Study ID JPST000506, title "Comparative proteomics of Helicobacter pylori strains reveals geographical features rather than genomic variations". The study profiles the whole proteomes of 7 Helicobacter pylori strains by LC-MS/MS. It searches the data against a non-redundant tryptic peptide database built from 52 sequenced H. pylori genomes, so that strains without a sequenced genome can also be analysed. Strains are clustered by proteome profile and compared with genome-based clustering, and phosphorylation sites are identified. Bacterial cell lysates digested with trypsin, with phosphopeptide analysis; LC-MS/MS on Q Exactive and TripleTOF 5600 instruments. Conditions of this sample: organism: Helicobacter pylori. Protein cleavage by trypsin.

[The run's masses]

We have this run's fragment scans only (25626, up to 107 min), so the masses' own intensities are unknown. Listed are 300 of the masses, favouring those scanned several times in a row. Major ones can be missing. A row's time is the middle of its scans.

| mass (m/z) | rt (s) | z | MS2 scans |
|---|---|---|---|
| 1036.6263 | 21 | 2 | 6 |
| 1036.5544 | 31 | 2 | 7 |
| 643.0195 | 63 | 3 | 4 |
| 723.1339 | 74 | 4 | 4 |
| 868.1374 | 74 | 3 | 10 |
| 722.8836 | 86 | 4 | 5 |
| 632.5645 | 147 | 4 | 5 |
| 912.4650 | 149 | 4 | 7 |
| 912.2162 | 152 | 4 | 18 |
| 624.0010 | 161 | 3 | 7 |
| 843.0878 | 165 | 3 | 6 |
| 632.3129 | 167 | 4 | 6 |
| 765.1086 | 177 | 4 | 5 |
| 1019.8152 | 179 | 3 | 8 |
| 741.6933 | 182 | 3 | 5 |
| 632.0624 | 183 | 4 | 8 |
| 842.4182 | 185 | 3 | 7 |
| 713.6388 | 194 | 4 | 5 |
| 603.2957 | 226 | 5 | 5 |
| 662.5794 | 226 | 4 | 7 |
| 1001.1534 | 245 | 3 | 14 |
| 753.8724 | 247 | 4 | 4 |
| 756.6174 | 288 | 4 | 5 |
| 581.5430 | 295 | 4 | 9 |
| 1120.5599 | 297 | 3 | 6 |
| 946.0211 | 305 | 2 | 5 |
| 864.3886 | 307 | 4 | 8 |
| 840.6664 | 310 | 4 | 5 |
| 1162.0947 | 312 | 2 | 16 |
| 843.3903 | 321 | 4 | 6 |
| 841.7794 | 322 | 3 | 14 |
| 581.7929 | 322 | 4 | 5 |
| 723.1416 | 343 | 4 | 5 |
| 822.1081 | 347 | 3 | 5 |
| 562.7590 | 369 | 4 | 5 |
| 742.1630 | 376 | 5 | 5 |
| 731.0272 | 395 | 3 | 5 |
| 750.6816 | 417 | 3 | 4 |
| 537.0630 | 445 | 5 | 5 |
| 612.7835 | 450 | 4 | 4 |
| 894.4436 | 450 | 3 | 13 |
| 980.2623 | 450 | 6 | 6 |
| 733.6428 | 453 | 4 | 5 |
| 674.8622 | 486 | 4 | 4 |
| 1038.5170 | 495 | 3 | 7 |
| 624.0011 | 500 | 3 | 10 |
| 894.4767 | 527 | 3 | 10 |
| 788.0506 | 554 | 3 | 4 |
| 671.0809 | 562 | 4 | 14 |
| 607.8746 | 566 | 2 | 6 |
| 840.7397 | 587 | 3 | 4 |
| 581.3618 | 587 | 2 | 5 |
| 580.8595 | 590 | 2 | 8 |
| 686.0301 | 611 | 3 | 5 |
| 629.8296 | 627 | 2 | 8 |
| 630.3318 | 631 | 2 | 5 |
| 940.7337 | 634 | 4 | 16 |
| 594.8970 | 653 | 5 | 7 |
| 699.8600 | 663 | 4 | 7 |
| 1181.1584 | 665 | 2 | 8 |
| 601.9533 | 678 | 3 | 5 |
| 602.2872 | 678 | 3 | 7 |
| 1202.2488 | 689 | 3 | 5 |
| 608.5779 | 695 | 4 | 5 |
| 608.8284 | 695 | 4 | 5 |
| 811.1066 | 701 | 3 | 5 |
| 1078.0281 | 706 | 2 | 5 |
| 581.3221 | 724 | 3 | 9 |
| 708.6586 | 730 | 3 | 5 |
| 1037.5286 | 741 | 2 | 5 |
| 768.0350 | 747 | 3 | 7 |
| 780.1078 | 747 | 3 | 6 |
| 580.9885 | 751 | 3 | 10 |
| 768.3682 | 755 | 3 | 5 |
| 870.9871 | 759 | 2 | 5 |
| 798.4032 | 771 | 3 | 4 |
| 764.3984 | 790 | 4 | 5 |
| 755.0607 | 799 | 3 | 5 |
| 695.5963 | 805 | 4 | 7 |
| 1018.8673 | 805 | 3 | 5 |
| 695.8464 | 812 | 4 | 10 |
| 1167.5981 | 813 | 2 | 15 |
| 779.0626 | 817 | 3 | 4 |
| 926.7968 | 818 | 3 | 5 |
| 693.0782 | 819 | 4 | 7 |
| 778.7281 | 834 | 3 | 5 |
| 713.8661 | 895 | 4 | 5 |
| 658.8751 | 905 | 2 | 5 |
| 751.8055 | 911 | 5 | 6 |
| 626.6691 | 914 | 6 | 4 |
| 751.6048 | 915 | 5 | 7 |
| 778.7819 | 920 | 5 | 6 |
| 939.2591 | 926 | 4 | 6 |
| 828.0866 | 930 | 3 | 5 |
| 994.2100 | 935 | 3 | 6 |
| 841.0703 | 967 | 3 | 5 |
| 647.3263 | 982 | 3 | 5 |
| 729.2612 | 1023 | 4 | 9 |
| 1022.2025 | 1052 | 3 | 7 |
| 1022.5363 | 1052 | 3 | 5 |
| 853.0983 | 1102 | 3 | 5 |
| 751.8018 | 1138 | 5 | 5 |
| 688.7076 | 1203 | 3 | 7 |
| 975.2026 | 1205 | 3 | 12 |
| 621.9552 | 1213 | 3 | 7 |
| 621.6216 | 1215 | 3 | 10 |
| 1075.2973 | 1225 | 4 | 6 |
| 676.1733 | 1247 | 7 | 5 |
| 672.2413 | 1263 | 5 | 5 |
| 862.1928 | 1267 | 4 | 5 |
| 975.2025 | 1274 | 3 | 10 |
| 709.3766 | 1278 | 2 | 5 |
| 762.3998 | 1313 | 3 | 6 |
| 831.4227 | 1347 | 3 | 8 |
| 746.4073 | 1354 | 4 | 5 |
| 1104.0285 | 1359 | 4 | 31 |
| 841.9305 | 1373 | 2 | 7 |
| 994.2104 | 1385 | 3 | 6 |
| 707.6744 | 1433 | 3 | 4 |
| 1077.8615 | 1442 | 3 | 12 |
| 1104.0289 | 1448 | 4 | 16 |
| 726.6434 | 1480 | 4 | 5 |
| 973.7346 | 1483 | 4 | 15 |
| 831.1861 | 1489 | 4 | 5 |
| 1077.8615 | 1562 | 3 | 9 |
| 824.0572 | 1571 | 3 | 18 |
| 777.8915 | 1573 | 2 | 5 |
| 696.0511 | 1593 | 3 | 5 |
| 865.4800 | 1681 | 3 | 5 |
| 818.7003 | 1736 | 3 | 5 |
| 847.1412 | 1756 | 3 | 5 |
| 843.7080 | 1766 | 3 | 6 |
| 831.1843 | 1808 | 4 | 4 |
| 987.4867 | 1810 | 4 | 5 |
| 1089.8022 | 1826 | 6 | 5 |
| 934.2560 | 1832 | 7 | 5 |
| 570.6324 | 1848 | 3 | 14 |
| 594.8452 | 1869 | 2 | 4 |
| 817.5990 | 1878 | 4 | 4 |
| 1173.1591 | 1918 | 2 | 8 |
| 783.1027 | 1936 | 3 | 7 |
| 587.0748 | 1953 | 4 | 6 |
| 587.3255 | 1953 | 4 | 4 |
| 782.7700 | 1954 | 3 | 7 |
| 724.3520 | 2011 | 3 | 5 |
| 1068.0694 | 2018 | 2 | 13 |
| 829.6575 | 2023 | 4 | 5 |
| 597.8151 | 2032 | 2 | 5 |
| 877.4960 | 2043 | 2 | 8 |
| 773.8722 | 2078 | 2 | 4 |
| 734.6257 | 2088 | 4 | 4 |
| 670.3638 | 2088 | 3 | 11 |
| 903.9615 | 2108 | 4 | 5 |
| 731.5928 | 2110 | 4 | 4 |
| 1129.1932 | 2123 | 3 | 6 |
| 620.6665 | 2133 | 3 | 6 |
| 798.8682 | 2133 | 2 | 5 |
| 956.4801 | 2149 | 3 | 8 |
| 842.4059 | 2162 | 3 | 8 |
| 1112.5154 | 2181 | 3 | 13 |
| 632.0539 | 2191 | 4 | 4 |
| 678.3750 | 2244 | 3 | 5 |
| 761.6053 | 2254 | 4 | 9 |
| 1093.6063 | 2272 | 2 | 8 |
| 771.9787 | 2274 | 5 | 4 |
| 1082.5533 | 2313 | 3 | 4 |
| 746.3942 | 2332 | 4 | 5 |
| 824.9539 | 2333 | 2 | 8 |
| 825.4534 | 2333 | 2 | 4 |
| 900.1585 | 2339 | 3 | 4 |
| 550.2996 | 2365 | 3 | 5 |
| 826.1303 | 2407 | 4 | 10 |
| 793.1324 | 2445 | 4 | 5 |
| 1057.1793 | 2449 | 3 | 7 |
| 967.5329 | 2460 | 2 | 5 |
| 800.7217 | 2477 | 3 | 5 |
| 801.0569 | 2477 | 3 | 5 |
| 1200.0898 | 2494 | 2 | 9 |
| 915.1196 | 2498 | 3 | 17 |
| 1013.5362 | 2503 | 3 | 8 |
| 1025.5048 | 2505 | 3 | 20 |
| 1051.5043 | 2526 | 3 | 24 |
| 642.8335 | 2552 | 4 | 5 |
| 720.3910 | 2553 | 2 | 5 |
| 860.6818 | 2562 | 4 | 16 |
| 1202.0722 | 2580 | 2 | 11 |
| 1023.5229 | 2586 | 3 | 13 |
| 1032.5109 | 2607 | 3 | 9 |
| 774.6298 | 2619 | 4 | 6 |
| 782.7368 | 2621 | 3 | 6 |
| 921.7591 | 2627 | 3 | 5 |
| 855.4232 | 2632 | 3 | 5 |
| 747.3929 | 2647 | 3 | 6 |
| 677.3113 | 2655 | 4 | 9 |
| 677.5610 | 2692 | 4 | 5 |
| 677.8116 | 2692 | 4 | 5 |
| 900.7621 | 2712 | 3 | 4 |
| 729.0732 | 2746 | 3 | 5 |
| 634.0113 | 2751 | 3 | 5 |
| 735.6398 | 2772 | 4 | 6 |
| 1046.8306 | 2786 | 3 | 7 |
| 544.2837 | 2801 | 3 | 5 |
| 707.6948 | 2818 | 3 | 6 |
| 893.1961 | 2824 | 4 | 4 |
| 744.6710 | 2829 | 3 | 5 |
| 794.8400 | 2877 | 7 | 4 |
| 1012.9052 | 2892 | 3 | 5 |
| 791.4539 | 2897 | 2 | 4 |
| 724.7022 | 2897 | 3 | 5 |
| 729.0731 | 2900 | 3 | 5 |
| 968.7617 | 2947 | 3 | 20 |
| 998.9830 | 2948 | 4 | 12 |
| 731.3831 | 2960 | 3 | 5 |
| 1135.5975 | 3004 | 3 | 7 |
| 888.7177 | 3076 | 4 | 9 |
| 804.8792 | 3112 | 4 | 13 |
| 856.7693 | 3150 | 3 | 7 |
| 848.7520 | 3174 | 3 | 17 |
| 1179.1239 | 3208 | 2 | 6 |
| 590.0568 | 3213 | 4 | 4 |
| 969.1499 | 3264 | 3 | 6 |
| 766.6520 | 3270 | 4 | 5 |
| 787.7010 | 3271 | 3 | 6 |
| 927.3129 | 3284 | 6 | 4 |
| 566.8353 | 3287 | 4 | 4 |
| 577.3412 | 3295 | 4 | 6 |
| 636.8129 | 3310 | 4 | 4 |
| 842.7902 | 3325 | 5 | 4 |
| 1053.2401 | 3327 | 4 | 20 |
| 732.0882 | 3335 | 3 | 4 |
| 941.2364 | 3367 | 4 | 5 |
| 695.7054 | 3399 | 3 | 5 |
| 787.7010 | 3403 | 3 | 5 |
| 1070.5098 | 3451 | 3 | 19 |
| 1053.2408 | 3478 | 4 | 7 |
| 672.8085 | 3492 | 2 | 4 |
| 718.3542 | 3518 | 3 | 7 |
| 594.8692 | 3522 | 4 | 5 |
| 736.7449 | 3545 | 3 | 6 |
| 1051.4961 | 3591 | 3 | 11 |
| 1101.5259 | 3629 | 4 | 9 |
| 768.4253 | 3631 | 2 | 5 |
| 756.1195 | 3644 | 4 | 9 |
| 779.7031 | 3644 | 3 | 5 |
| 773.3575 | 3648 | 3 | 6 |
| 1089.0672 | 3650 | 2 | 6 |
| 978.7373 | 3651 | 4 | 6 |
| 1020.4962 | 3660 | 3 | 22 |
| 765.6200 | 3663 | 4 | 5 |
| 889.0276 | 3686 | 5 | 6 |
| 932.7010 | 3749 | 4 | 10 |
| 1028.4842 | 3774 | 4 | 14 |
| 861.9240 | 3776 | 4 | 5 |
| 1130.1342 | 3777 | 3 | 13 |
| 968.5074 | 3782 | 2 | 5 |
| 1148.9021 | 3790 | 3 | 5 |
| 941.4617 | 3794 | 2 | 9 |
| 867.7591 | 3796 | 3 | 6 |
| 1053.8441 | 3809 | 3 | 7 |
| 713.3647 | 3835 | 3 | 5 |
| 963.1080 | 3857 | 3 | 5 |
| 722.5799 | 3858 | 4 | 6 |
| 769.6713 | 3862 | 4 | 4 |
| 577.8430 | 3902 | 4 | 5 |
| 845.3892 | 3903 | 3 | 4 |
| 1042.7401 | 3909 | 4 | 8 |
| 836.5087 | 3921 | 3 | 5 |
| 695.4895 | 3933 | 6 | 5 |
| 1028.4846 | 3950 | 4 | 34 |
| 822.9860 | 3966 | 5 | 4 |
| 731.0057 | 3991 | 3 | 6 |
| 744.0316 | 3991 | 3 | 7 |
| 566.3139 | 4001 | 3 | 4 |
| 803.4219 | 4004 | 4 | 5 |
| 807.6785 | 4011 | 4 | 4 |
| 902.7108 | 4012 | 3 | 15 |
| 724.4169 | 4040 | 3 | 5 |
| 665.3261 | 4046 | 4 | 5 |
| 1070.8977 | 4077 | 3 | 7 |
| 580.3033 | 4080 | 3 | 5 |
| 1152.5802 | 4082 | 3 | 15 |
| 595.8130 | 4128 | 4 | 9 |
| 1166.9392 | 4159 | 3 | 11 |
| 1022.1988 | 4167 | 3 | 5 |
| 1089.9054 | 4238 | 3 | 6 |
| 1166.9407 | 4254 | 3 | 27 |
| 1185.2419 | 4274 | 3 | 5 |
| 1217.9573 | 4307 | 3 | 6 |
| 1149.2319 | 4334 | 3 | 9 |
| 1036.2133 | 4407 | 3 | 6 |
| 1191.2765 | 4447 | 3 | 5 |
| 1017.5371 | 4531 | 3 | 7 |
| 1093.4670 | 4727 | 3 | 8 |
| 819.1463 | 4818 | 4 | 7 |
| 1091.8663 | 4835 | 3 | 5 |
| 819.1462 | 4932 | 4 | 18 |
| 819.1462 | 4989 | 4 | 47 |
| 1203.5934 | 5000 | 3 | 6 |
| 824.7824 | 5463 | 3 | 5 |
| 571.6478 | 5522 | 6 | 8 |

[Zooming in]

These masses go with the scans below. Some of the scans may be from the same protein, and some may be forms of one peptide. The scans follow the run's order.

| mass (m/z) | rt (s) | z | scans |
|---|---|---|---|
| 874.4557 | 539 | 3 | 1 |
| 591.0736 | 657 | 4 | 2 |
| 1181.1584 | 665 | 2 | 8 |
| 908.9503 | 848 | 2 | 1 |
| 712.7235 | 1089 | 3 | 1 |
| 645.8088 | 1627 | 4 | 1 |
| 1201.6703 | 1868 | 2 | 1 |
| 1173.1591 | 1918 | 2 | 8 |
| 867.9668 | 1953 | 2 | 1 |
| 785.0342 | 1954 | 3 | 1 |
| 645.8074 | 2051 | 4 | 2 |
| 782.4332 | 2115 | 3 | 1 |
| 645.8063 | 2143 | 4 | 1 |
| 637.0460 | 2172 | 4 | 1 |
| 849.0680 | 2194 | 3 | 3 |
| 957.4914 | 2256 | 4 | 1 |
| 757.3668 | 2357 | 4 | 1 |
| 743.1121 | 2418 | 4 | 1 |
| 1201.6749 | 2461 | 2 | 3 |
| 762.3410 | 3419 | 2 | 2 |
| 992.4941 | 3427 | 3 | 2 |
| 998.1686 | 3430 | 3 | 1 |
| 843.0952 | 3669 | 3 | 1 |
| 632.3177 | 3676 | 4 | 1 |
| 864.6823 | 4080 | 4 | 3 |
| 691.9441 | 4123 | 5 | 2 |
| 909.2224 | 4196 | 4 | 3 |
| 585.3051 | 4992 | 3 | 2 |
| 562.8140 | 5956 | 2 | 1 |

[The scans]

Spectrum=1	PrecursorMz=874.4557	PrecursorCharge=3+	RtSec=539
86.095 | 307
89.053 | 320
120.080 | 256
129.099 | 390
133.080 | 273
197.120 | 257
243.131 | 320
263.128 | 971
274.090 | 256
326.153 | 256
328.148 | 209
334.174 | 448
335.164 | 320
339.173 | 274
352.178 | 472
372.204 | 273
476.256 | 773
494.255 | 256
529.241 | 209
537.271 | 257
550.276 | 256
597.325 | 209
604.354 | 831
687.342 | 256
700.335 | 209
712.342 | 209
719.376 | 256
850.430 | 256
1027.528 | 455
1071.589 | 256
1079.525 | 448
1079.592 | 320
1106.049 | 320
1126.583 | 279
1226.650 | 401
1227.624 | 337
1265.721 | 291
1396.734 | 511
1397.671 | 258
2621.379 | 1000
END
Fragment ions:
476.26 → y4
604.35 → y5 +K
719.38 → y6 +D
850.43 → y7 +M
1079.53 → y9 +TQ
1027.53 → b9
1126.58 → b10 +V
86.10 → imm. L/I
120.08 → imm. F
Plausible peptides: {"ALVKDEEIEVVGLFTQMDKPFGR": "90%"}
From: a variant or close relative of Methionyl-tRNA formyltransferase (fmt, A0A1Q9JC29)

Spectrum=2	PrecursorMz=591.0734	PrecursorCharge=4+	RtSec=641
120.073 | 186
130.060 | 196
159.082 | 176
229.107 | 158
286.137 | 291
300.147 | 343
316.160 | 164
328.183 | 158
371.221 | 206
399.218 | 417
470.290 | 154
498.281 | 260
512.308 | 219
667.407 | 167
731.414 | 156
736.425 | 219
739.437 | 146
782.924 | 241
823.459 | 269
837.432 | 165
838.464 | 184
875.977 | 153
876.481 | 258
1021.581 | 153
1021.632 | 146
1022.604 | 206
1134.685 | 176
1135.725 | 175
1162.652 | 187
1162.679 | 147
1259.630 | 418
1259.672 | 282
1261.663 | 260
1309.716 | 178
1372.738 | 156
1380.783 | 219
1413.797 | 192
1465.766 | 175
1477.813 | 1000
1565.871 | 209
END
Fragment ions:
731.41 → y6
1162.65 → y10
1309.72 → y11 +F
1380.78 → y12 +A
1477.81 → y13 +P
782.92 → y14++ +S
875.98 → y15++ +W
286.14 → b3 +VAD
399.22 → b4 +L
498.28 → b5 +V
667.41 → y6-CH4SO
470.29 → a5
316.16 → internal PAF
328.18 → internal DLV
876.48 → y15++ isotope
Plausible peptides: {"VADLVLWSPAFFGVKPNM(+15.99)IIK": "90%"}
From: Urease subunit beta (ureB, P69996)

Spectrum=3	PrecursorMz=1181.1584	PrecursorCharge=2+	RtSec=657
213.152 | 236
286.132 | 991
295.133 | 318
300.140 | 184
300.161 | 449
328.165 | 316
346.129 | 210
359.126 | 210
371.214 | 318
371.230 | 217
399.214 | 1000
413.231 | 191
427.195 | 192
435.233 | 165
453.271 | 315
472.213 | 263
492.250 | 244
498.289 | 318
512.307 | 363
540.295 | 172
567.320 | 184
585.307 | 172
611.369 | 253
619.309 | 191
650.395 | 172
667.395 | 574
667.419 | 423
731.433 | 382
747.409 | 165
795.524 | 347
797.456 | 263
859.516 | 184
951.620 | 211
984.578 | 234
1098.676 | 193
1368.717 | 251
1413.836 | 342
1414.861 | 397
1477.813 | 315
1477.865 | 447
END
Same neutral mass as scan 2, at another charge and at about the same time. Shared peaks include scan 2's b4, b5 and y13.
Fragment ions:
859.52 → y7
1477.81 → y13
399.21 → b4
498.29 → b5 +V
611.37 → b6 +L
797.46 → b7 +W
Plausible peptides: {"VADLVLWSPAFFGVKPNM(+15.99)IIK": "90%"}
From: Urease subunit beta (ureB, P69996)

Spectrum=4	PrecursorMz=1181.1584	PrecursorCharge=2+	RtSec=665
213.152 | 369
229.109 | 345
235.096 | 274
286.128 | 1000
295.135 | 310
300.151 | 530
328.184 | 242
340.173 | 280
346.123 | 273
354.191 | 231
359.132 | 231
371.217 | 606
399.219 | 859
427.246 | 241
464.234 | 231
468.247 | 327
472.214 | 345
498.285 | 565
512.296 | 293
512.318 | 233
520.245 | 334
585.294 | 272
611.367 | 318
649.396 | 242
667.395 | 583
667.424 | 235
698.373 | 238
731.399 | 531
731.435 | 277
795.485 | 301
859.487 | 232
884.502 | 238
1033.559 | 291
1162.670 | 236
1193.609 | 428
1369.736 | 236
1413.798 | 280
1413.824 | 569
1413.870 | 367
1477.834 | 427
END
Same precursor as scan 3 and at about the same time. Shared peaks include that scan's b4, b5, b6 and y13.
Fragment ions:
731.40 → y6
859.49 → y7 +K
1162.67 → y10 +FGV
1477.83 → y13 +PAF
399.22 → b4
498.29 → b5 +V
611.37 → b6 +L
884.50 → b8 +WS
1413.80 → y13-CH4SO
300.15 → internal ADL
328.18 → internal DLV
359.13 → internal PNM(+15.99)
472.21 → internal PNM(+15.99)I
512.32 → internal LVLW
520.25 → internal PAFFG
Plausible peptides: {"VADLVLWSPAFFGVKPNM(+15.99)IIK": "90%"}
From: Urease subunit beta (ureB, P69996)

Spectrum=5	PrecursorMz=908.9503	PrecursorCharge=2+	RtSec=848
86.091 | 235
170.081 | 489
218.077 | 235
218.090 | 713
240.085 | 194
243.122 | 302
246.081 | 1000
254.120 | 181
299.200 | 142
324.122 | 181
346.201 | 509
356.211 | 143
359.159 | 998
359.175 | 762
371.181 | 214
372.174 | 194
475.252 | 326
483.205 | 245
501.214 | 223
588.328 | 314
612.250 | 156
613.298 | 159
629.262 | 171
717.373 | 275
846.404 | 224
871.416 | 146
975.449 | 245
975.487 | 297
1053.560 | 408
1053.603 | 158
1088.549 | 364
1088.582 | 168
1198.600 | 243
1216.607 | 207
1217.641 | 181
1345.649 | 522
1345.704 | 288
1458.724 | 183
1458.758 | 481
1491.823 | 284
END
Fragment ions:
475.25 → y4
588.33 → y5 +L
717.37 → y6 +E
846.40 → y7 +E
975.45 → y8 +E
1088.55 → y9 +L
1216.61 → y10 +Q
1345.65 → y11 +E
1458.72 → y12 +L
359.18 → b3 +NMI
1198.60 → y10-H2O
372.17 → internal LEE
501.21 → internal LEEE
Plausible peptides: {"NMILEQLEEELEAQK": "99%"}
From: a variant or close relative of Ribonuclease Y (rny, O25455)

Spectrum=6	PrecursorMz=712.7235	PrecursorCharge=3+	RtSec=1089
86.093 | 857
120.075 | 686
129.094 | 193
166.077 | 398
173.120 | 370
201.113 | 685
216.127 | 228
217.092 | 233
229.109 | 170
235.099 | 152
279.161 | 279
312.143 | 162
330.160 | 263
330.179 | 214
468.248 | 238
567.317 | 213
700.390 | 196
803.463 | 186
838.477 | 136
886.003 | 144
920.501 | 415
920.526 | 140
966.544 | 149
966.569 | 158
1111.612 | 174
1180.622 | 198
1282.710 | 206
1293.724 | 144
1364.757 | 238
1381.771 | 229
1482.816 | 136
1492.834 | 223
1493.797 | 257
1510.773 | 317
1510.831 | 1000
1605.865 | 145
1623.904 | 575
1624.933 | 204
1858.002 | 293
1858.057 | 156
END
Fragment ions:
1111.61 → b10
1510.83 → b14
1623.90 → b15 +L
886.00 → b16++ +F
1858.00 → b17 +S
920.53 → y8-H2O
966.54 → y18-H2O++
1180.62 → b11-H2O
1293.72 → b12-H2O
1364.76 → b13-H2O
1492.83 → b14-H2O
1493.80 → b14-NH3
1605.87 → b15-H2O
803.46 → b15-H2O++
920.50 → b17-H2O++
Plausible peptides: {"(+57.02)-EVTSKPANKVSLAQLFSIF": "20%", "EVTSKPANK(+57.02)VSLAQLFSIF": "10%", "EVTSK(+57.02)PANKVSLAQLFSIF": "10%", "anything else": "60%"}
The site of the modification is ambiguous.
From: Urease subunit beta (ureB, P69996), if the peptide is right

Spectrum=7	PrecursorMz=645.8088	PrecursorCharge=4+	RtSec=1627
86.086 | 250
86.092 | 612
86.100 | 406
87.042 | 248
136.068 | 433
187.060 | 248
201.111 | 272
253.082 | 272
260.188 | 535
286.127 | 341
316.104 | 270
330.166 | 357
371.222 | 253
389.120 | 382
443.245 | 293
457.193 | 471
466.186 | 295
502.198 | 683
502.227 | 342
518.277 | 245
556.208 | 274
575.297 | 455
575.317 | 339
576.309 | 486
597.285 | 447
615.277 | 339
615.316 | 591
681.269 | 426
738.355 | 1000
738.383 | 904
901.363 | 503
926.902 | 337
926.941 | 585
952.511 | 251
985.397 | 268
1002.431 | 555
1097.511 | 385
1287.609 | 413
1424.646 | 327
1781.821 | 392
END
Fragment ions:
518.28 → y4
575.30 → y5 +G
738.36 → y6 +Y
952.51 → y8 +TI
1424.65 → y11 +H(+57.02)DY
1781.82 → y14 +EVE
926.94 → y15++ +A
1097.51 → y18++ +DLI
371.22 → y3-H2O
597.29 → b6-H2O
443.25 → internal TDLI
Plausible peptides: {"LGDTDLIAEVEH(+57.02)DYTIYGEELK": "20%", "LGDTDLIAEVEHD(+57.02)YTIYGEELK": "10%", "(+57.02)-LGDTDLIAEVEHDYTIYGEELK": "5%", "anything else": "65%"}
The site of the modification is ambiguous.
From: Urease subunit beta (ureB, P69996), if the peptide is right

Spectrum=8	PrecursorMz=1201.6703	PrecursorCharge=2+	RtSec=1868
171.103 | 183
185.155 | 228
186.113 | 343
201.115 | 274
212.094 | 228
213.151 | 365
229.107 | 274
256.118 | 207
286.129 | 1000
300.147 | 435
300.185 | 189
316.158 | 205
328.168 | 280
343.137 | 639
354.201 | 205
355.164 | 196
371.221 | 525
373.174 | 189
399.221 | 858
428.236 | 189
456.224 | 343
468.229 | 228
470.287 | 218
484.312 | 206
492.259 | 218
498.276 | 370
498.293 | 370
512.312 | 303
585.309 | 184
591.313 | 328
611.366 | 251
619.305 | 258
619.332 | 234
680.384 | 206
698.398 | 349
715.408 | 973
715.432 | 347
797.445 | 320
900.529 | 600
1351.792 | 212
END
Fragment ions:
715.41 → y6
900.53 → y7 +K(+57.02)
399.22 → b4
498.29 → b5 +V
611.37 → b6 +L
797.45 → b7 +W
698.40 → y6-NH3
456.22 → internal PNMI
Plausible peptides: {"VADLVLWSPAFFGVK(+57.02)PNMIIK": "40%", "anything else": "60%"}
From: Urease subunit beta (ureB, P69996), if the peptide is right

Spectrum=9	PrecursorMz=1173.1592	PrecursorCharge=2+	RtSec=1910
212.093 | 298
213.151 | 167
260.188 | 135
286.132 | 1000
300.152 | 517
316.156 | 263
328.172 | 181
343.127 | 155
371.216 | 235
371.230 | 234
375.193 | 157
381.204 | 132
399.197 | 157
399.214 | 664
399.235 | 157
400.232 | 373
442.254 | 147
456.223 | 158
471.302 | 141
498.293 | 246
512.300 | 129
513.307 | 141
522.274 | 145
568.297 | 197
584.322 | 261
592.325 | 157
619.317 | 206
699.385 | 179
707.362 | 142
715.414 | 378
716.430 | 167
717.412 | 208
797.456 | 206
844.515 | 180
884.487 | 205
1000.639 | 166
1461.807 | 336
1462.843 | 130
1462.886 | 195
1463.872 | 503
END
Relative to scan 4, the neutral mass is about 16.00 Da lighter. The peaks in common include scan 4's b5 and b8. Shifted by that mass: scan 4's y6 to 715.41.
Fragment ions:
715.41 → y6
498.29 → b5
797.46 → b7 +LW
884.49 → b8 +S
Plausible peptides: {"VADLVLWSPAFFGVKPNMIIK": "60%", "anything else": "40%"}
From: Urease subunit beta (ureB, P69996), if the peptide is right

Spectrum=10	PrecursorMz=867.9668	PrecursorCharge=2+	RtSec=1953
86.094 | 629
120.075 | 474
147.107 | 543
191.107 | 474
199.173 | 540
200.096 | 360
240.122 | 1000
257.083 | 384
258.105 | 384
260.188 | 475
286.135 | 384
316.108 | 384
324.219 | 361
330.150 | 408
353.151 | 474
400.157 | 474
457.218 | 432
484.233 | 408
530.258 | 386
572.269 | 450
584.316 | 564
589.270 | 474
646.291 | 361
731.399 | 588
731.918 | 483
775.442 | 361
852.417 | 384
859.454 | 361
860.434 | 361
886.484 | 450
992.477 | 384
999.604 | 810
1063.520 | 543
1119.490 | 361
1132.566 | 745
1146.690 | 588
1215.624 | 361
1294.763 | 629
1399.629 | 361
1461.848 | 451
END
Fragment ions:
999.60 → y9
1146.69 → y10 +F
1461.85 → y13 +PAF
589.27 → b5
859.45 → prec-NH3++
86.09 → imm. L/I
Plausible peptides: {"WSPAFFGVKPNMIIK": "35%", "anything else": "65%"}
From: Urease subunit beta (ureB, P69996), if the peptide is right

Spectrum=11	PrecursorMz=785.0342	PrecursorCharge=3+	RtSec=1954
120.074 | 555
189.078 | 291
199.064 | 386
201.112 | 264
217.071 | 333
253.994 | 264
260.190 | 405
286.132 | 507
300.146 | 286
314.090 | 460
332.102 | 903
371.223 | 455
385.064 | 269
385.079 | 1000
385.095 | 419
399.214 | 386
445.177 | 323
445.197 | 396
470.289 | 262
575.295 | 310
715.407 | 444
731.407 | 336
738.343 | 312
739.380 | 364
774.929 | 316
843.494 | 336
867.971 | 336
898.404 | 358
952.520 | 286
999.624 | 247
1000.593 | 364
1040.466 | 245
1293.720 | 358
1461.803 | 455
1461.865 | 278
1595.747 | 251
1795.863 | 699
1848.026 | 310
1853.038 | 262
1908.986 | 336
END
Fragment ions:
575.30 → y5
1595.75 → y13
1795.86 → y15 +AE
898.40 → y15++
332.10 → b3 +DTD
445.20 → b4 +L
371.22 → y3-H2O
314.09 → b3-H2O
Plausible peptides: {"DTDLIAEVEHDYTIYGEELK": "90%"}
From: Urease subunit beta (ureB, P69996)

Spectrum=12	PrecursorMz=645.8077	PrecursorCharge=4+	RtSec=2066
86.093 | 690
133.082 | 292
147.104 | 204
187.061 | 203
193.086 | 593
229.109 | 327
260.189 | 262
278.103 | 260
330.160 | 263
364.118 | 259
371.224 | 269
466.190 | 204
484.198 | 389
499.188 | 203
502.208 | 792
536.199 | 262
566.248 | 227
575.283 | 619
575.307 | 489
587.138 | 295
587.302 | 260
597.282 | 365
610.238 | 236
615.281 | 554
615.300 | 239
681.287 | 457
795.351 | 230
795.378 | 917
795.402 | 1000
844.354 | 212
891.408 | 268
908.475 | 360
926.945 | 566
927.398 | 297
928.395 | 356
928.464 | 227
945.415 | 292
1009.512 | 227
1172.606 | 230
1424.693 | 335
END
Fragment ions:
575.31 → y4
795.38 → y6 +YG
908.48 → y7 +I
1009.51 → y8 +T
1172.61 → y9 +Y
1424.69 → y11 +HD
891.41 → y14++ +EVE
926.95 → y15++ +A
502.21 → b5
615.30 → b6 +L
928.46 → b9 +IAE
371.22 → y3-H2O
484.20 → b5-H2O
597.28 → b6-H2O
587.30 → a6
536.20 → internal YGE(+57.02)E
Plausible peptides: {"LGDTDLIAEVEHDYTIYGE(+57.02)ELK": "25%", "LGDTDLIAEVEHDYTIYGEE(+57.02)LK": "15%", "LGDTDLIAEVEHDYTIYGEELK(+57.02)": "10%", "anything else": "50%"}
The site of the modification is ambiguous.
From: Urease subunit beta (ureB, P69996), if the peptide is right

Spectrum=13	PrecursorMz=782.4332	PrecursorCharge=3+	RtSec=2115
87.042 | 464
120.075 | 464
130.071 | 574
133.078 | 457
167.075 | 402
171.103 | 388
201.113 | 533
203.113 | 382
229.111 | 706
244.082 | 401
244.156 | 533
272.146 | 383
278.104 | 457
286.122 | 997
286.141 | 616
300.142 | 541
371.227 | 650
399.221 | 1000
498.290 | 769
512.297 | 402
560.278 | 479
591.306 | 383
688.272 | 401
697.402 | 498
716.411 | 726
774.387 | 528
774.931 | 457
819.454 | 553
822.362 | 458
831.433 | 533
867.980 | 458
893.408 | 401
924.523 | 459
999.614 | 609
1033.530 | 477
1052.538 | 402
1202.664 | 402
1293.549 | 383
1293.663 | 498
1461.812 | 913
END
Relative to scan 2, the neutral mass is about 15.99 Da lighter. The peaks in common include scan 2's b3, b4 and b5. Moved by the same mass, divided by the ion's charge: scan 2's y13 to 1461.81, y14++ to 774.93, y15++ to 867.98.
Fragment ions:
999.61 → y9
1461.81 → y13
774.93 → y14++ +S
867.98 → y15++ +W
924.52 → y16++ +L
286.14 → b3 +VAD
399.22 → b4 +L
498.29 → b5 +V
371.23 → a4
Plausible peptides: {"VADLVLWSPAFFGVKPNMIIK": "90%"}
From: Urease subunit beta (ureB, P69996)

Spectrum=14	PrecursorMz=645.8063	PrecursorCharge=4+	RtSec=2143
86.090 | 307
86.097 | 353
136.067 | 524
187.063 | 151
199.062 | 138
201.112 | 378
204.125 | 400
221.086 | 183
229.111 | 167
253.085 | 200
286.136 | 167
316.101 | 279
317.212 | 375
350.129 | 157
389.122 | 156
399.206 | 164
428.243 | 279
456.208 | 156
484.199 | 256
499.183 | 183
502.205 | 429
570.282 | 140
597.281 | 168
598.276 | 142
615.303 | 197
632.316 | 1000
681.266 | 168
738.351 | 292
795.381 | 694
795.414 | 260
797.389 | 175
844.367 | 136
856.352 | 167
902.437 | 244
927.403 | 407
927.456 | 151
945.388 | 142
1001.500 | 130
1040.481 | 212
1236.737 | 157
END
Fragment ions:
317.21 → y2 +LK(+57.02)
632.32 → y5 +GEE
795.38 → y6 +Y
286.14 → b3 +LGD
502.21 → b5 +TD
615.30 → b6 +L
428.24 → y3-H2O
484.20 → b5-H2O
597.28 → b6-H2O
350.13 → internal YGE
389.12 → internal GDTD
86.10 → imm. L/I
Plausible peptides: {"LGDTDLIAEVEHDYTIYGEELK(+57.02)": "30%", "LGDTDLIAEVEHDYTIYGEE(+57.02)LK": "5%", "anything else": "65%"}
The site of the modification is ambiguous.
From: Urease subunit beta (ureB, P69996), if the peptide is right

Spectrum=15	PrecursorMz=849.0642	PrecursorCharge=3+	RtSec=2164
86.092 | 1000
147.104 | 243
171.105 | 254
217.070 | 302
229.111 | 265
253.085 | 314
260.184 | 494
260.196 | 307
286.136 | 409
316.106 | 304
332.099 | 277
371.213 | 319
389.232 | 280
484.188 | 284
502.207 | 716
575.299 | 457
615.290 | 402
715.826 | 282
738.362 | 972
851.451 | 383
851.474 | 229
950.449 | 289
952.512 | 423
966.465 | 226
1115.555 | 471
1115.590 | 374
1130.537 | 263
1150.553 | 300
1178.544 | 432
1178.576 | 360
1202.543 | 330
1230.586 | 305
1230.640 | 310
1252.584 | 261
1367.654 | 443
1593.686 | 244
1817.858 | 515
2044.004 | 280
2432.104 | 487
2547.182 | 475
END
Fragment ions:
260.20 → y2 +LK
389.23 → y3 +E
575.30 → y5 +GE
738.36 → y6 +Y
851.45 → y7 +I
952.51 → y8 +T
1115.56 → y9 +Y
1230.59 → y10 +D
1367.65 → y11 +H
2044.00 → y17
1130.54 → y19++ +TD
2432.10 → y21 +GD
286.14 → b3 +LGD
502.21 → b5 +TD
615.29 → b6 +L
950.45 → b9 +IAE(+21.98)
1178.54 → b11 +VE
715.83 → b13++ +HD
1593.69 → b14 +Y
1150.55 → a11
Plausible peptides: {"LGDTDLIAEVEHDYTIYGEELK + a sodium ion in place of a proton (+21.982 Da) (site open)": "90%"}
From: Urease subunit beta (ureB, P69996)

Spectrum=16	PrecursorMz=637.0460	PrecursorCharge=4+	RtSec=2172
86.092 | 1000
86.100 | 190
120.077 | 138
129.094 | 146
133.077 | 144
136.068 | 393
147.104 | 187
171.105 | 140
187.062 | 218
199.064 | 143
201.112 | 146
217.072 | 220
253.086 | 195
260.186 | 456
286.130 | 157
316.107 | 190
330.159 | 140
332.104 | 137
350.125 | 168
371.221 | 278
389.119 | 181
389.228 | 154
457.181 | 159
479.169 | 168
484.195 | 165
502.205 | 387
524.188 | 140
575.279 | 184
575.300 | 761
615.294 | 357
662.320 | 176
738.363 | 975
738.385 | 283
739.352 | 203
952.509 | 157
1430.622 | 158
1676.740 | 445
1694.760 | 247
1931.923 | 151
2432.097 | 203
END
Fragment ions:
575.30 → y5
738.36 → y6 +Y
952.51 → y8 +TI
2432.10 → y21
502.21 → b5
615.29 → b6 +L
1430.62 → b13
1694.76 → b15 +YT
371.22 → y3-H2O
484.20 → b5-H2O
1676.74 → b15-H2O
332.10 → internal DTD
Plausible peptides: {"LGDTDLIAEVEHDYTIYGEELK plus a sodium ion in place of a proton (+21.982 Da), site not determined": "40%", "anything else": "60%"}
From: Urease subunit beta (ureB, P69996), if the peptide is right

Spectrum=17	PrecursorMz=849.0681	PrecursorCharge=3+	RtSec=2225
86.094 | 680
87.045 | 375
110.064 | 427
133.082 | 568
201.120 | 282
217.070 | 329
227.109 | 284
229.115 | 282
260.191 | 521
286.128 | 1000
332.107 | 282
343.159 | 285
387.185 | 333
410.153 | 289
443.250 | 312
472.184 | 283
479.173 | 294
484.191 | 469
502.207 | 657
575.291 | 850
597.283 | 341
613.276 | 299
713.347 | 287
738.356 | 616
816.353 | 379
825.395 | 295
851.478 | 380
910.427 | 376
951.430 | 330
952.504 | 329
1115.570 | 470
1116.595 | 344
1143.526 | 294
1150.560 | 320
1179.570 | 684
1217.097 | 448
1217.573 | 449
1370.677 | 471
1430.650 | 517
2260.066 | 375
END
Fragment ions:
738.36 → y6
952.50 → y8 +TI
1115.57 → y9 +Y
2260.07 → y19
387.19 → b4
502.21 → b5 +D
1430.65 → b13
1143.53 → b20++
597.28 → b6-H2O
332.11 → internal DTD
443.25 → internal TDLI
86.09 → imm. L/I
Plausible peptides: {"LGDTDLIAEVEHDYTIYGEELK, carrying a sodium ion in place of a proton (+21.982 Da) at an undetermined site": "40%", "anything else": "60%"}
From: Urease subunit beta (ureB, P69996), if the peptide is right

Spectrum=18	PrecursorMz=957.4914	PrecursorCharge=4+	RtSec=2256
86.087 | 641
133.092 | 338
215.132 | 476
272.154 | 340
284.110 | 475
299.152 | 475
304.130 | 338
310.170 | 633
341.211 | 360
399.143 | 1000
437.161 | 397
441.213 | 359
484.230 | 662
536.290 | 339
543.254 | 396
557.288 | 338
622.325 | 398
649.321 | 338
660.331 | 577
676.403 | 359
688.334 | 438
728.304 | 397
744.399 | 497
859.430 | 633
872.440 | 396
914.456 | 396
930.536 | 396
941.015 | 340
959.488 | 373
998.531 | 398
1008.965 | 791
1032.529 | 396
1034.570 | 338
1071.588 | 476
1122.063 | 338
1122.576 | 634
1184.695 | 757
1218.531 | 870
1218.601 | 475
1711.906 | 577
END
Fragment ions:
744.40 → y6
859.43 → y7 +D
1071.59 → y9 +IV
536.29 → y9++
688.33 → b6
1218.53 → b11
1008.97 → b18++
1122.06 → b20++ +LI
Plausible peptides: {"TLREGMSQSNNPSKEELDLIITNALIVDYTGIYK as its M+1 isotope": "50%", "TLREGMSQSNNPSKEELDLIITN(+0.98)ALIVDYTGIYK": "5%", "anything else": "45%"}
The 1 Da shift has two readings: isotope or deamidation.
From: Urease subunit beta (ureB, P69996), if the peptide is right

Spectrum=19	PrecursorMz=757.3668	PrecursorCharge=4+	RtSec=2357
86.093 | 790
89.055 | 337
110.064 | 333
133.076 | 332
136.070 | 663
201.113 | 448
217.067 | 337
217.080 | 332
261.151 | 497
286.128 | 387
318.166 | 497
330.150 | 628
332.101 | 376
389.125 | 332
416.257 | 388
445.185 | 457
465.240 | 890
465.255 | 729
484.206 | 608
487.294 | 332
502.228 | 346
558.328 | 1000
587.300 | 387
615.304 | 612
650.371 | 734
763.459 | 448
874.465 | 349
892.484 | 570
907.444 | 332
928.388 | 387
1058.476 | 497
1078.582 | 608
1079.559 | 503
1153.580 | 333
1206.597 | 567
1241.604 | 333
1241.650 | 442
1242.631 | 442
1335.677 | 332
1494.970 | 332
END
Fragment ions:
261.15 → y3 +GGK
465.24 → y5 +FG
650.37 → y6 +K(+57.02)
763.46 → y7 +L
892.48 → y8 +E
1241.60 → y11 +YGE
1206.60 → y21++
615.30 → b6
874.47 → y8-H2O
484.21 → b5-H2O
587.30 → a6
Plausible peptides: {"LGDTDLIAEVEHDYTIYGEELK(+57.02)FGGGK": "35%", "anything else": "65%"}
From: Urease subunit beta (ureB, P69996), if the peptide is right

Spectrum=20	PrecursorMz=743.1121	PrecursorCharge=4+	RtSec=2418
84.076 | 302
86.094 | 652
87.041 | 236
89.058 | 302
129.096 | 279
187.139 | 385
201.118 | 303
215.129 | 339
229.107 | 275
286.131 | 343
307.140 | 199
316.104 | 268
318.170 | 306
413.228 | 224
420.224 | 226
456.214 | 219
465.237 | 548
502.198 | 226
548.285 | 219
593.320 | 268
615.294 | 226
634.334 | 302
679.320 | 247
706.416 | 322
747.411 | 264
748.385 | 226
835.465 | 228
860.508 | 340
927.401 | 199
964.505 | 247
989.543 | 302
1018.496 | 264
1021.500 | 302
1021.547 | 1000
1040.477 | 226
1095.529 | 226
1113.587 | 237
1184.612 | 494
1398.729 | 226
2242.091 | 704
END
Fragment ions:
465.24 → y5
706.42 → y7 +LK
835.47 → y8 +E
964.51 → y9 +E
1021.55 → y10 +G
1184.61 → y11 +Y
1398.73 → y13 +TI
1021.50 → y18++
2242.09 → y20 +AE
615.29 → b6
86.09 → imm. L/I
Plausible peptides: {"LGDTDLIAEVEHDYTIYGEELKFGGGK": "90%"}
From: Urease subunit beta (ureB, P69996)

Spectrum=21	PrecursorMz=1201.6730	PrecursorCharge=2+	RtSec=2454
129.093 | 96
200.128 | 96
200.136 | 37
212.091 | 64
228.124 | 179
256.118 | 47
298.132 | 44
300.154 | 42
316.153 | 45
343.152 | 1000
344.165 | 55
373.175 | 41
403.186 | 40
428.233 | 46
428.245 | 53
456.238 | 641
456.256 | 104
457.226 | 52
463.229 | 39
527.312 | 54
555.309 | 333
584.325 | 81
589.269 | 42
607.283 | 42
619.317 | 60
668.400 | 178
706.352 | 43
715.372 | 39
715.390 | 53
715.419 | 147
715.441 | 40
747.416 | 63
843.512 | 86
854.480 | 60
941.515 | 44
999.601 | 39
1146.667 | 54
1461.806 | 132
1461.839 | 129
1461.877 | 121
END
Fragment ions:
715.42 → y6
843.51 → y7 +K
999.60 → y9 +GV
1146.67 → y10 +F
1461.84 → y13 +PAF
456.24 → b4
555.31 → b5 +V
668.40 → b6 +L
854.48 → b7 +W
941.52 → b8 +S
200.14 → a2
300.15 → internal ADL
Plausible peptides: {"(+57.02)-VADLVLWSPAFFGVKPNMIIK": "40%", "anything else": "60%"}
From: Urease subunit beta (ureB, P69996), if the peptide is right

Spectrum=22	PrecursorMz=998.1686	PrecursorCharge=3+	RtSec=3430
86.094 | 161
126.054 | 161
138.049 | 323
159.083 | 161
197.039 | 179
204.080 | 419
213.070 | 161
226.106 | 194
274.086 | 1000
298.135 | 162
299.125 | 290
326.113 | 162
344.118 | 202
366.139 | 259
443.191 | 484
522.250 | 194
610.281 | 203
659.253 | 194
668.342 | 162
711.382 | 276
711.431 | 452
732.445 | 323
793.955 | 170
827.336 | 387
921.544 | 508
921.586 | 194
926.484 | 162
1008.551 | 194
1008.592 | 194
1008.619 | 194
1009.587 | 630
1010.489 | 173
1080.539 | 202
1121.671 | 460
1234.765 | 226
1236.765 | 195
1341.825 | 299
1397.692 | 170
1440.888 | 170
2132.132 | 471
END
Fragment ions:
921.54 → y9
1008.59 → y10 +S
1121.67 → y11 +I
1234.77 → y12 +I
793.96 → y16++
86.09 → imm. L/I
Plausible peptides: {"C(+57.02)SIVDTWWQTETGGHIISPLPGATPIR": "60%", "anything else": "40%"}
From: Acetyl-coenzyme A synthetase (acsA, O25686), if the peptide is right

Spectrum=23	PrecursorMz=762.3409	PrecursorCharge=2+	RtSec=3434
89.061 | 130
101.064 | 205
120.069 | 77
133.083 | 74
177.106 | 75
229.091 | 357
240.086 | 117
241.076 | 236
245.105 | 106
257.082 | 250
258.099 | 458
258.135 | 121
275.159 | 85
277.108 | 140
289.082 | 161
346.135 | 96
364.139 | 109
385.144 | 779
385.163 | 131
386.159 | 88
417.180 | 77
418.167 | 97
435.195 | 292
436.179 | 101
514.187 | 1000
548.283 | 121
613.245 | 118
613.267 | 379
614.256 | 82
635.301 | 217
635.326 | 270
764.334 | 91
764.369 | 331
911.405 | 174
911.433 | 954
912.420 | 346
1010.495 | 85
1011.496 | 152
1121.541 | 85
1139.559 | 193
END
Fragment ions:
435.20 → y3 +C(+57.02)QK
548.28 → y4 +L
635.33 → y5 +S
764.37 → y6 +E
911.43 → y7 +F
1010.50 → y8 +V
1139.56 → y9 +E
514.19 → b4
613.27 → b5 +V
1121.54 → y9-H2O
Plausible peptides: {"C(+57.02)IQ(-17.03)EVFESLC(+57.02)QK": "75%", "anything else": "25%"}
From: D-lactate dehydrogenase (cytochrome) (HGK51_05840, A0ABD7CDB4), if the peptide is right

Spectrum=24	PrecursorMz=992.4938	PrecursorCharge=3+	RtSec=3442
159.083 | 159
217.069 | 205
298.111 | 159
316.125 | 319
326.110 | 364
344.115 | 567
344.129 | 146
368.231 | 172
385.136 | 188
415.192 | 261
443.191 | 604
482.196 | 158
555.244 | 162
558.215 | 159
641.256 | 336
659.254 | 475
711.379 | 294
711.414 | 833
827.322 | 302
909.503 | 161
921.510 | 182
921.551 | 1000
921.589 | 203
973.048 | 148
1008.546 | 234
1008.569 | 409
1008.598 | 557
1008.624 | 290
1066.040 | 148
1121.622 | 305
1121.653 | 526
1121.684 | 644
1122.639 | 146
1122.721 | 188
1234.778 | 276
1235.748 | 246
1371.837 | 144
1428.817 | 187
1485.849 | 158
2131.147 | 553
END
Fragment ions:
711.41 → y7
921.55 → y9 +PL
1008.60 → y10 +S
1121.65 → y11 +I
1371.84 → y13 +HI
1428.82 → y14 +G
1485.85 → y15 +G
2131.15 → y20
344.13 → b3 +C(+39.99)SI
443.19 → b4 +V
558.22 → b5 +D
368.23 → y3-NH3
326.11 → b3-H2O
641.26 → b6-H2O
Plausible peptides: {"C(+39.99)SIVDTWWQTETGGHIISPLPGATPIR": "40%", "anything else": "60%"}
From: Acetyl-coenzyme A synthetase (acsA, O25686), if the peptide is right

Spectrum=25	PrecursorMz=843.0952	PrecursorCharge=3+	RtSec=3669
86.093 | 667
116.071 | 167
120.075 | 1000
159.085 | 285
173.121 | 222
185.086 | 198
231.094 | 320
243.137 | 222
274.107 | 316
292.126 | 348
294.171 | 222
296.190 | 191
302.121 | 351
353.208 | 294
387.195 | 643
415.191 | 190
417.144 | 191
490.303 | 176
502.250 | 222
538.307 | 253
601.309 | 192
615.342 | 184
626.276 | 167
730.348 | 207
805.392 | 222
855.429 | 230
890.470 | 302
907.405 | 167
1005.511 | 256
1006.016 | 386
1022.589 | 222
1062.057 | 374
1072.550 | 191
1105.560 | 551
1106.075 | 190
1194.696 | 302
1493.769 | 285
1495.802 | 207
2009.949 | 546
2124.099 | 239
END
Fragment ions:
538.31 → y4
805.39 → y14++
2009.95 → y18
1105.56 → y20++ +SI
387.20 → b4-H2O
1072.55 → b11-H2O
Plausible peptides: {"LGFSITEAVDGEDGLDKLEMLFK": "60%", "anything else": "40%"}
From: Chemotaxis protein CheV3 (cheV3, O25154) (or a close relative), if the peptide is right

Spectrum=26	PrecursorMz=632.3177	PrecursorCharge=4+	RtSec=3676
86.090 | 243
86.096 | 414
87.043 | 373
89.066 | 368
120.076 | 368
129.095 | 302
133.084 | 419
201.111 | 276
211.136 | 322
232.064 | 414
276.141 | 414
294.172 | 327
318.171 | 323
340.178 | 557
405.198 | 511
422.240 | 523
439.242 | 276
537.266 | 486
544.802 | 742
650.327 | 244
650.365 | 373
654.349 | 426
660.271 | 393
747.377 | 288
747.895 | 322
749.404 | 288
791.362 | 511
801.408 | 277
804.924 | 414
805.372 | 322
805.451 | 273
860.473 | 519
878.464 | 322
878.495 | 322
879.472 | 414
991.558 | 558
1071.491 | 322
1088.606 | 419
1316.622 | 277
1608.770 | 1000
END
Fragment ions:
654.35 → y11++
747.38 → y13++ +GE
1608.77 → y14 +D
650.33 → y5-NH3
801.41 → b8-H2O
1316.62 → b13-H2O
86.10 → imm. L/I
Plausible peptides: {"LGFSITEAVDGEDGLNKLEMLFK": "60%", "anything else": "40%"}
From: Chemotaxis protein CheV3 (cheV3, O25154), if the peptide is right

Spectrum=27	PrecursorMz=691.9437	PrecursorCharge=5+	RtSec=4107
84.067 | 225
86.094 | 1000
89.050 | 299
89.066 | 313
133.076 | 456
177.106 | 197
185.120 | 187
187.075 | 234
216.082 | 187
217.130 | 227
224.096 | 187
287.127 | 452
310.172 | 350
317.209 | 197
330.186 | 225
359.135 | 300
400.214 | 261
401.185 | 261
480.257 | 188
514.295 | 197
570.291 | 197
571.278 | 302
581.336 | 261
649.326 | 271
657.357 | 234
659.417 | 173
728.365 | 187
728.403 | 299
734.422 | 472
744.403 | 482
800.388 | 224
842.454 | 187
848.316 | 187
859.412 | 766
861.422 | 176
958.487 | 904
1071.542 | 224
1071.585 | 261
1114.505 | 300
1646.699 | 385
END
Fragment ions:
310.17 → y2 +YK
581.34 → y5 +TGI
744.40 → y6 +Y
859.41 → y7 +D
958.49 → y8 +V
1071.59 → y9 +I
187.08 → b2 +EG
848.32 → b8
1646.70 → b15
86.09 → imm. L/I
Plausible peptides: {"EGMSQSNNPSKEELDLIITNALIVDYTGIYK": "90%"}
From: Urease subunit beta (ureB, P69996)

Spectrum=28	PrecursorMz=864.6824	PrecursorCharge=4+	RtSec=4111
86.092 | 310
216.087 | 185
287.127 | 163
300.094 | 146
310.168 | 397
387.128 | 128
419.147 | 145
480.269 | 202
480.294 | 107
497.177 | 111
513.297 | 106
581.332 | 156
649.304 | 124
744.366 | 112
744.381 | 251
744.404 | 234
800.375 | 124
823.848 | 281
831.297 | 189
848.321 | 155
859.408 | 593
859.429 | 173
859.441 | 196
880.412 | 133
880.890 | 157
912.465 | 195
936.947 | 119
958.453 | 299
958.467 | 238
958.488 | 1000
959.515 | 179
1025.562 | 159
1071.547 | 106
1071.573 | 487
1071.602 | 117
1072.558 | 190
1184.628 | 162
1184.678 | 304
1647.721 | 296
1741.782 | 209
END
Same neutral mass as scan 27, in a different charge state and at about the same time. Recurring here: that scan's b8, y5, y7, y8 and y9.
Fragment ions:
581.33 → y5
744.38 → y6 +Y
859.43 → y7 +D
958.49 → y8 +V
1071.57 → y9 +I
1184.68 → y10 +L
848.32 → b8
823.85 → b15++
936.95 → b17++ +LI
387.13 → b4-H2O
831.30 → b8-NH3
1741.78 → b16-H2O
Plausible peptides: {"EGMSQSNNPSKEELDLIITNALIVDYTGIYK": "90%"}
From: Urease subunit beta (ureB, P69996)

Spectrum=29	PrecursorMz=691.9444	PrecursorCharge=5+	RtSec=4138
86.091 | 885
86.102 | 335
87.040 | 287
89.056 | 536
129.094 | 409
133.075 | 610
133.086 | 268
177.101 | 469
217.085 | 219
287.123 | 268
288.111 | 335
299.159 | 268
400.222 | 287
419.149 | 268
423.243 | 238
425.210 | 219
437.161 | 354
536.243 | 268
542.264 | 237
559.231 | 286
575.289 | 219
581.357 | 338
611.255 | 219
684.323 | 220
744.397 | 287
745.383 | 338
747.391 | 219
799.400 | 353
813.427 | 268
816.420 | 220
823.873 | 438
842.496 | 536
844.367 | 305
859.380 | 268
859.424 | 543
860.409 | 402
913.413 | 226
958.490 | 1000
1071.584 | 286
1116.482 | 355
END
Same precursor as scan 27. Recurring here: that scan's y6, y7, y8 and y9.
Fragment ions:
744.40 → y6
859.42 → y7 +D
958.49 → y8 +V
1071.58 → y9 +I
Plausible peptides: {"EGMSQSNNPSKEELDLIITNALIVDYTGIYK": "60%", "anything else": "40%"}
From: Urease subunit beta (ureB, P69996), if the peptide is right

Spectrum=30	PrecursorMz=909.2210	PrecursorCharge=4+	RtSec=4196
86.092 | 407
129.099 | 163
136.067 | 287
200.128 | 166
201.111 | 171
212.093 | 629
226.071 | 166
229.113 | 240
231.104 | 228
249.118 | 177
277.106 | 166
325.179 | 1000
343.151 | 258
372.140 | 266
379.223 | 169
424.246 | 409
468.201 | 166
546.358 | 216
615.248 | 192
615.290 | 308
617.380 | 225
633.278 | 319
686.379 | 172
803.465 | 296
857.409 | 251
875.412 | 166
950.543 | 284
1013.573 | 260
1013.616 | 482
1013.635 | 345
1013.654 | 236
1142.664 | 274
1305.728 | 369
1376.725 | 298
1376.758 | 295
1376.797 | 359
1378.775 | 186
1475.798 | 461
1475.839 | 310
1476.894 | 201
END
Fragment ions:
546.36 → y5
803.47 → y7 +WA
1013.62 → y9 +PI
1142.66 → y10 +E
1305.73 → y11 +Y
1376.76 → y12 +A
1475.84 → y13 +V
633.28 → b5
857.41 → b7-NH3
Plausible peptides: {"EFLNEQLENIDLNYPNLVVAYEPIWAIGTKK": "90%"}
From: Triosephosphate isomerase (tpiA, A0A7K1NY68)

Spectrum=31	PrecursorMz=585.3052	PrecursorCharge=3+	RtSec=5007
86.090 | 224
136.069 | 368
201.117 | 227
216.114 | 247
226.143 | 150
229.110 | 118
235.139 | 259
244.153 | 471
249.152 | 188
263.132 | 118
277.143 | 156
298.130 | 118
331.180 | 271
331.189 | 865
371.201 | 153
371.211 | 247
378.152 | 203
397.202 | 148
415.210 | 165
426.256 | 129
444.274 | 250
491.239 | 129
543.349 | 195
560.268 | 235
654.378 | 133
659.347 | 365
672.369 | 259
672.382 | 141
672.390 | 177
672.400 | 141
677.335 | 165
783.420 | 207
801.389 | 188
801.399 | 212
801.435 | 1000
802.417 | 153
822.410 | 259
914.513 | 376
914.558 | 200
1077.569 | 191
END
Fragment ions:
444.27 → y4
543.35 → y5 +V
672.39 → y6 +E
801.44 → y7 +E
914.51 → y8 +I
1077.57 → y9 +Y
491.24 → b4
677.34 → b6 +SV
654.38 → y6-H2O
783.42 → y7-H2O
560.27 → b5-H2O
659.35 → b6-H2O
822.41 → b7-H2O
235.14 → a2
Plausible peptides: {"VYDLSVYIEEVLSPK": "90%"}
From: D-lactate dehydrogenase (cytochrome) (HGK51_05840, A0ABD7CDB4)

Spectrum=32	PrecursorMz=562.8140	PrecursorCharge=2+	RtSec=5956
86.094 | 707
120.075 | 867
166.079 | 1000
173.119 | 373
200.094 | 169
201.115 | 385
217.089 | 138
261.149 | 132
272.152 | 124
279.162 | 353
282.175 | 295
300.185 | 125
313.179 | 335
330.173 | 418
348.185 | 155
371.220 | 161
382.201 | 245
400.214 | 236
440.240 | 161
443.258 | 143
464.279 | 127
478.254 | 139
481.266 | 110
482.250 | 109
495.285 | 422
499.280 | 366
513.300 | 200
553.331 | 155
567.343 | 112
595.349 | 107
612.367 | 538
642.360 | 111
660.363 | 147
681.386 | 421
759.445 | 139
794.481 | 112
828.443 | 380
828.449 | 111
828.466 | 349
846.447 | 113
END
Fragment ions:
499.28 → b5
612.37 → b6 +L
759.45 → b7 +F
595.35 → b6-NH3
828.47 → b8-H2O
86.09 → imm. L/I
Plausible peptides: {"VSLAQLFSIF": "90%"}
From: Urease subunit beta (ureB, P69996)

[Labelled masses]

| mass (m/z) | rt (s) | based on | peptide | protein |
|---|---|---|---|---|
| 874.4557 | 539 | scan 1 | ALVKDEEIEVVGLFTQMDKPFGR | a variant or close relative of fmt |
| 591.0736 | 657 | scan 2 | VADLVLWSPAFFGVKPNM(+15.99)IIK | ureB |
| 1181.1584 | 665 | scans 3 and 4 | VADLVLWSPAFFGVKPNM(+15.99)IIK | ureB |
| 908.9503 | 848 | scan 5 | NMILEQLEEELEAQK | a variant or close relative of rny |
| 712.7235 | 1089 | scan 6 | (+57.02)-EVTSKPANKVSLAQLFSIF (only a guess) | ureB, if the peptide is right |
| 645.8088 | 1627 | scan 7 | LGDTDLIAEVEH(+57.02)DYTIYGEELK (only a guess) | ureB, if the peptide is right |
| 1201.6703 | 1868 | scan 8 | VADLVLWSPAFFGVK(+57.02)PNMIIK (only a guess) | ureB, if the peptide is right |
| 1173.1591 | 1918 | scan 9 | VADLVLWSPAFFGVKPNMIIK (uncertain) | ureB, if the peptide is right |
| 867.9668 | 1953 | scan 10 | WSPAFFGVKPNMIIK (only a guess) | ureB, if the peptide is right |
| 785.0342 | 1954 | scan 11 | DTDLIAEVEHDYTIYGEELK | ureB |
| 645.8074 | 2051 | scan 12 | LGDTDLIAEVEHDYTIYGE(+57.02)ELK (only a guess) | ureB, if the peptide is right |
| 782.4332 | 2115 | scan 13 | VADLVLWSPAFFGVKPNMIIK | ureB |
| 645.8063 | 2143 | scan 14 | LGDTDLIAEVEHDYTIYGEELK(+57.02) (only a guess) | ureB, if the peptide is right |
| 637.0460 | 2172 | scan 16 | LGDTDLIAEVEHDYTIYGEELK with a sodium ion in place of a proton (+21.982 Da) (unlocalised) (only a guess) | ureB, if the peptide is right |
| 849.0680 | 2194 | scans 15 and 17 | LGDTDLIAEVEHDYTIYGEELK, carrying a sodium ion in place of a proton (+21.982 Da) at an undetermined site | ureB |
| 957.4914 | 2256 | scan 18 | TLREGMSQSNNPSKEELDLIITNALIVDYTGIYK as its M+1 isotope (uncertain) | ureB, if the peptide is right |
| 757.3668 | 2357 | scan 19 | LGDTDLIAEVEHDYTIYGEELK(+57.02)FGGGK (only a guess) | ureB, if the peptide is right |
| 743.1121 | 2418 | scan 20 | LGDTDLIAEVEHDYTIYGEELKFGGGK | ureB |
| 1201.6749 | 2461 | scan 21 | (+57.02)-VADLVLWSPAFFGVKPNMIIK (only a guess) | ureB, if the peptide is right |
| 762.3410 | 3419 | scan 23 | C(+57.02)IQ(-17.03)EVFESLC(+57.02)QK (uncertain) | D-lactate dehydrogenase (cytochrome) (A0ABD7CDB4), if the peptide is right |
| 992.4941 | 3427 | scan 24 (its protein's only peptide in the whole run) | C(+39.99)SIVDTWWQTETGGHIISPLPGATPIR (only a guess) | acsA, if the peptide is right (rests on one peptide) |
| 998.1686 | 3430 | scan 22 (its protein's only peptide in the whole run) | C(+57.02)SIVDTWWQTETGGHIISPLPGATPIR (uncertain) | acsA, if the peptide is right (rests on one peptide) |
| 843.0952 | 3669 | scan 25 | LGFSITEAVDGEDGLDKLEMLFK (uncertain) | cheV3 (or a close relative), if the peptide is right |
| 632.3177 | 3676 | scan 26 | LGFSITEAVDGEDGLNKLEMLFK (uncertain) | cheV3, if the peptide is right |
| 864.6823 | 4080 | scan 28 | EGMSQSNNPSKEELDLIITNALIVDYTGIYK | ureB |
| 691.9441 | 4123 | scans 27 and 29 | EGMSQSNNPSKEELDLIITNALIVDYTGIYK | ureB |
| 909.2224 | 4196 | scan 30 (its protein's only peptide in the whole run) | EFLNEQLENIDLNYPNLVVAYEPIWAIGTKK | tpiA (rests on one peptide) |
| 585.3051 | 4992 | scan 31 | VYDLSVYIEEVLSPK | D-lactate dehydrogenase (cytochrome) (A0ABD7CDB4) |
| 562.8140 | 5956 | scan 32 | VSLAQLFSIF | ureB |

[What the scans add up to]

- Scans 2, 3, 4, 11, 13, 15, 20, 27, 28 and 32: 6 peptides of Urease subunit beta (ureB, P69996). These scans cover residues 23-49, 53-83, 431-451 and 560-569 of its 569 residues. Scans 6, 7, 8, 9, 10, 12, 14, 16, 17, 18, 19, 21 and 29 may belong here too.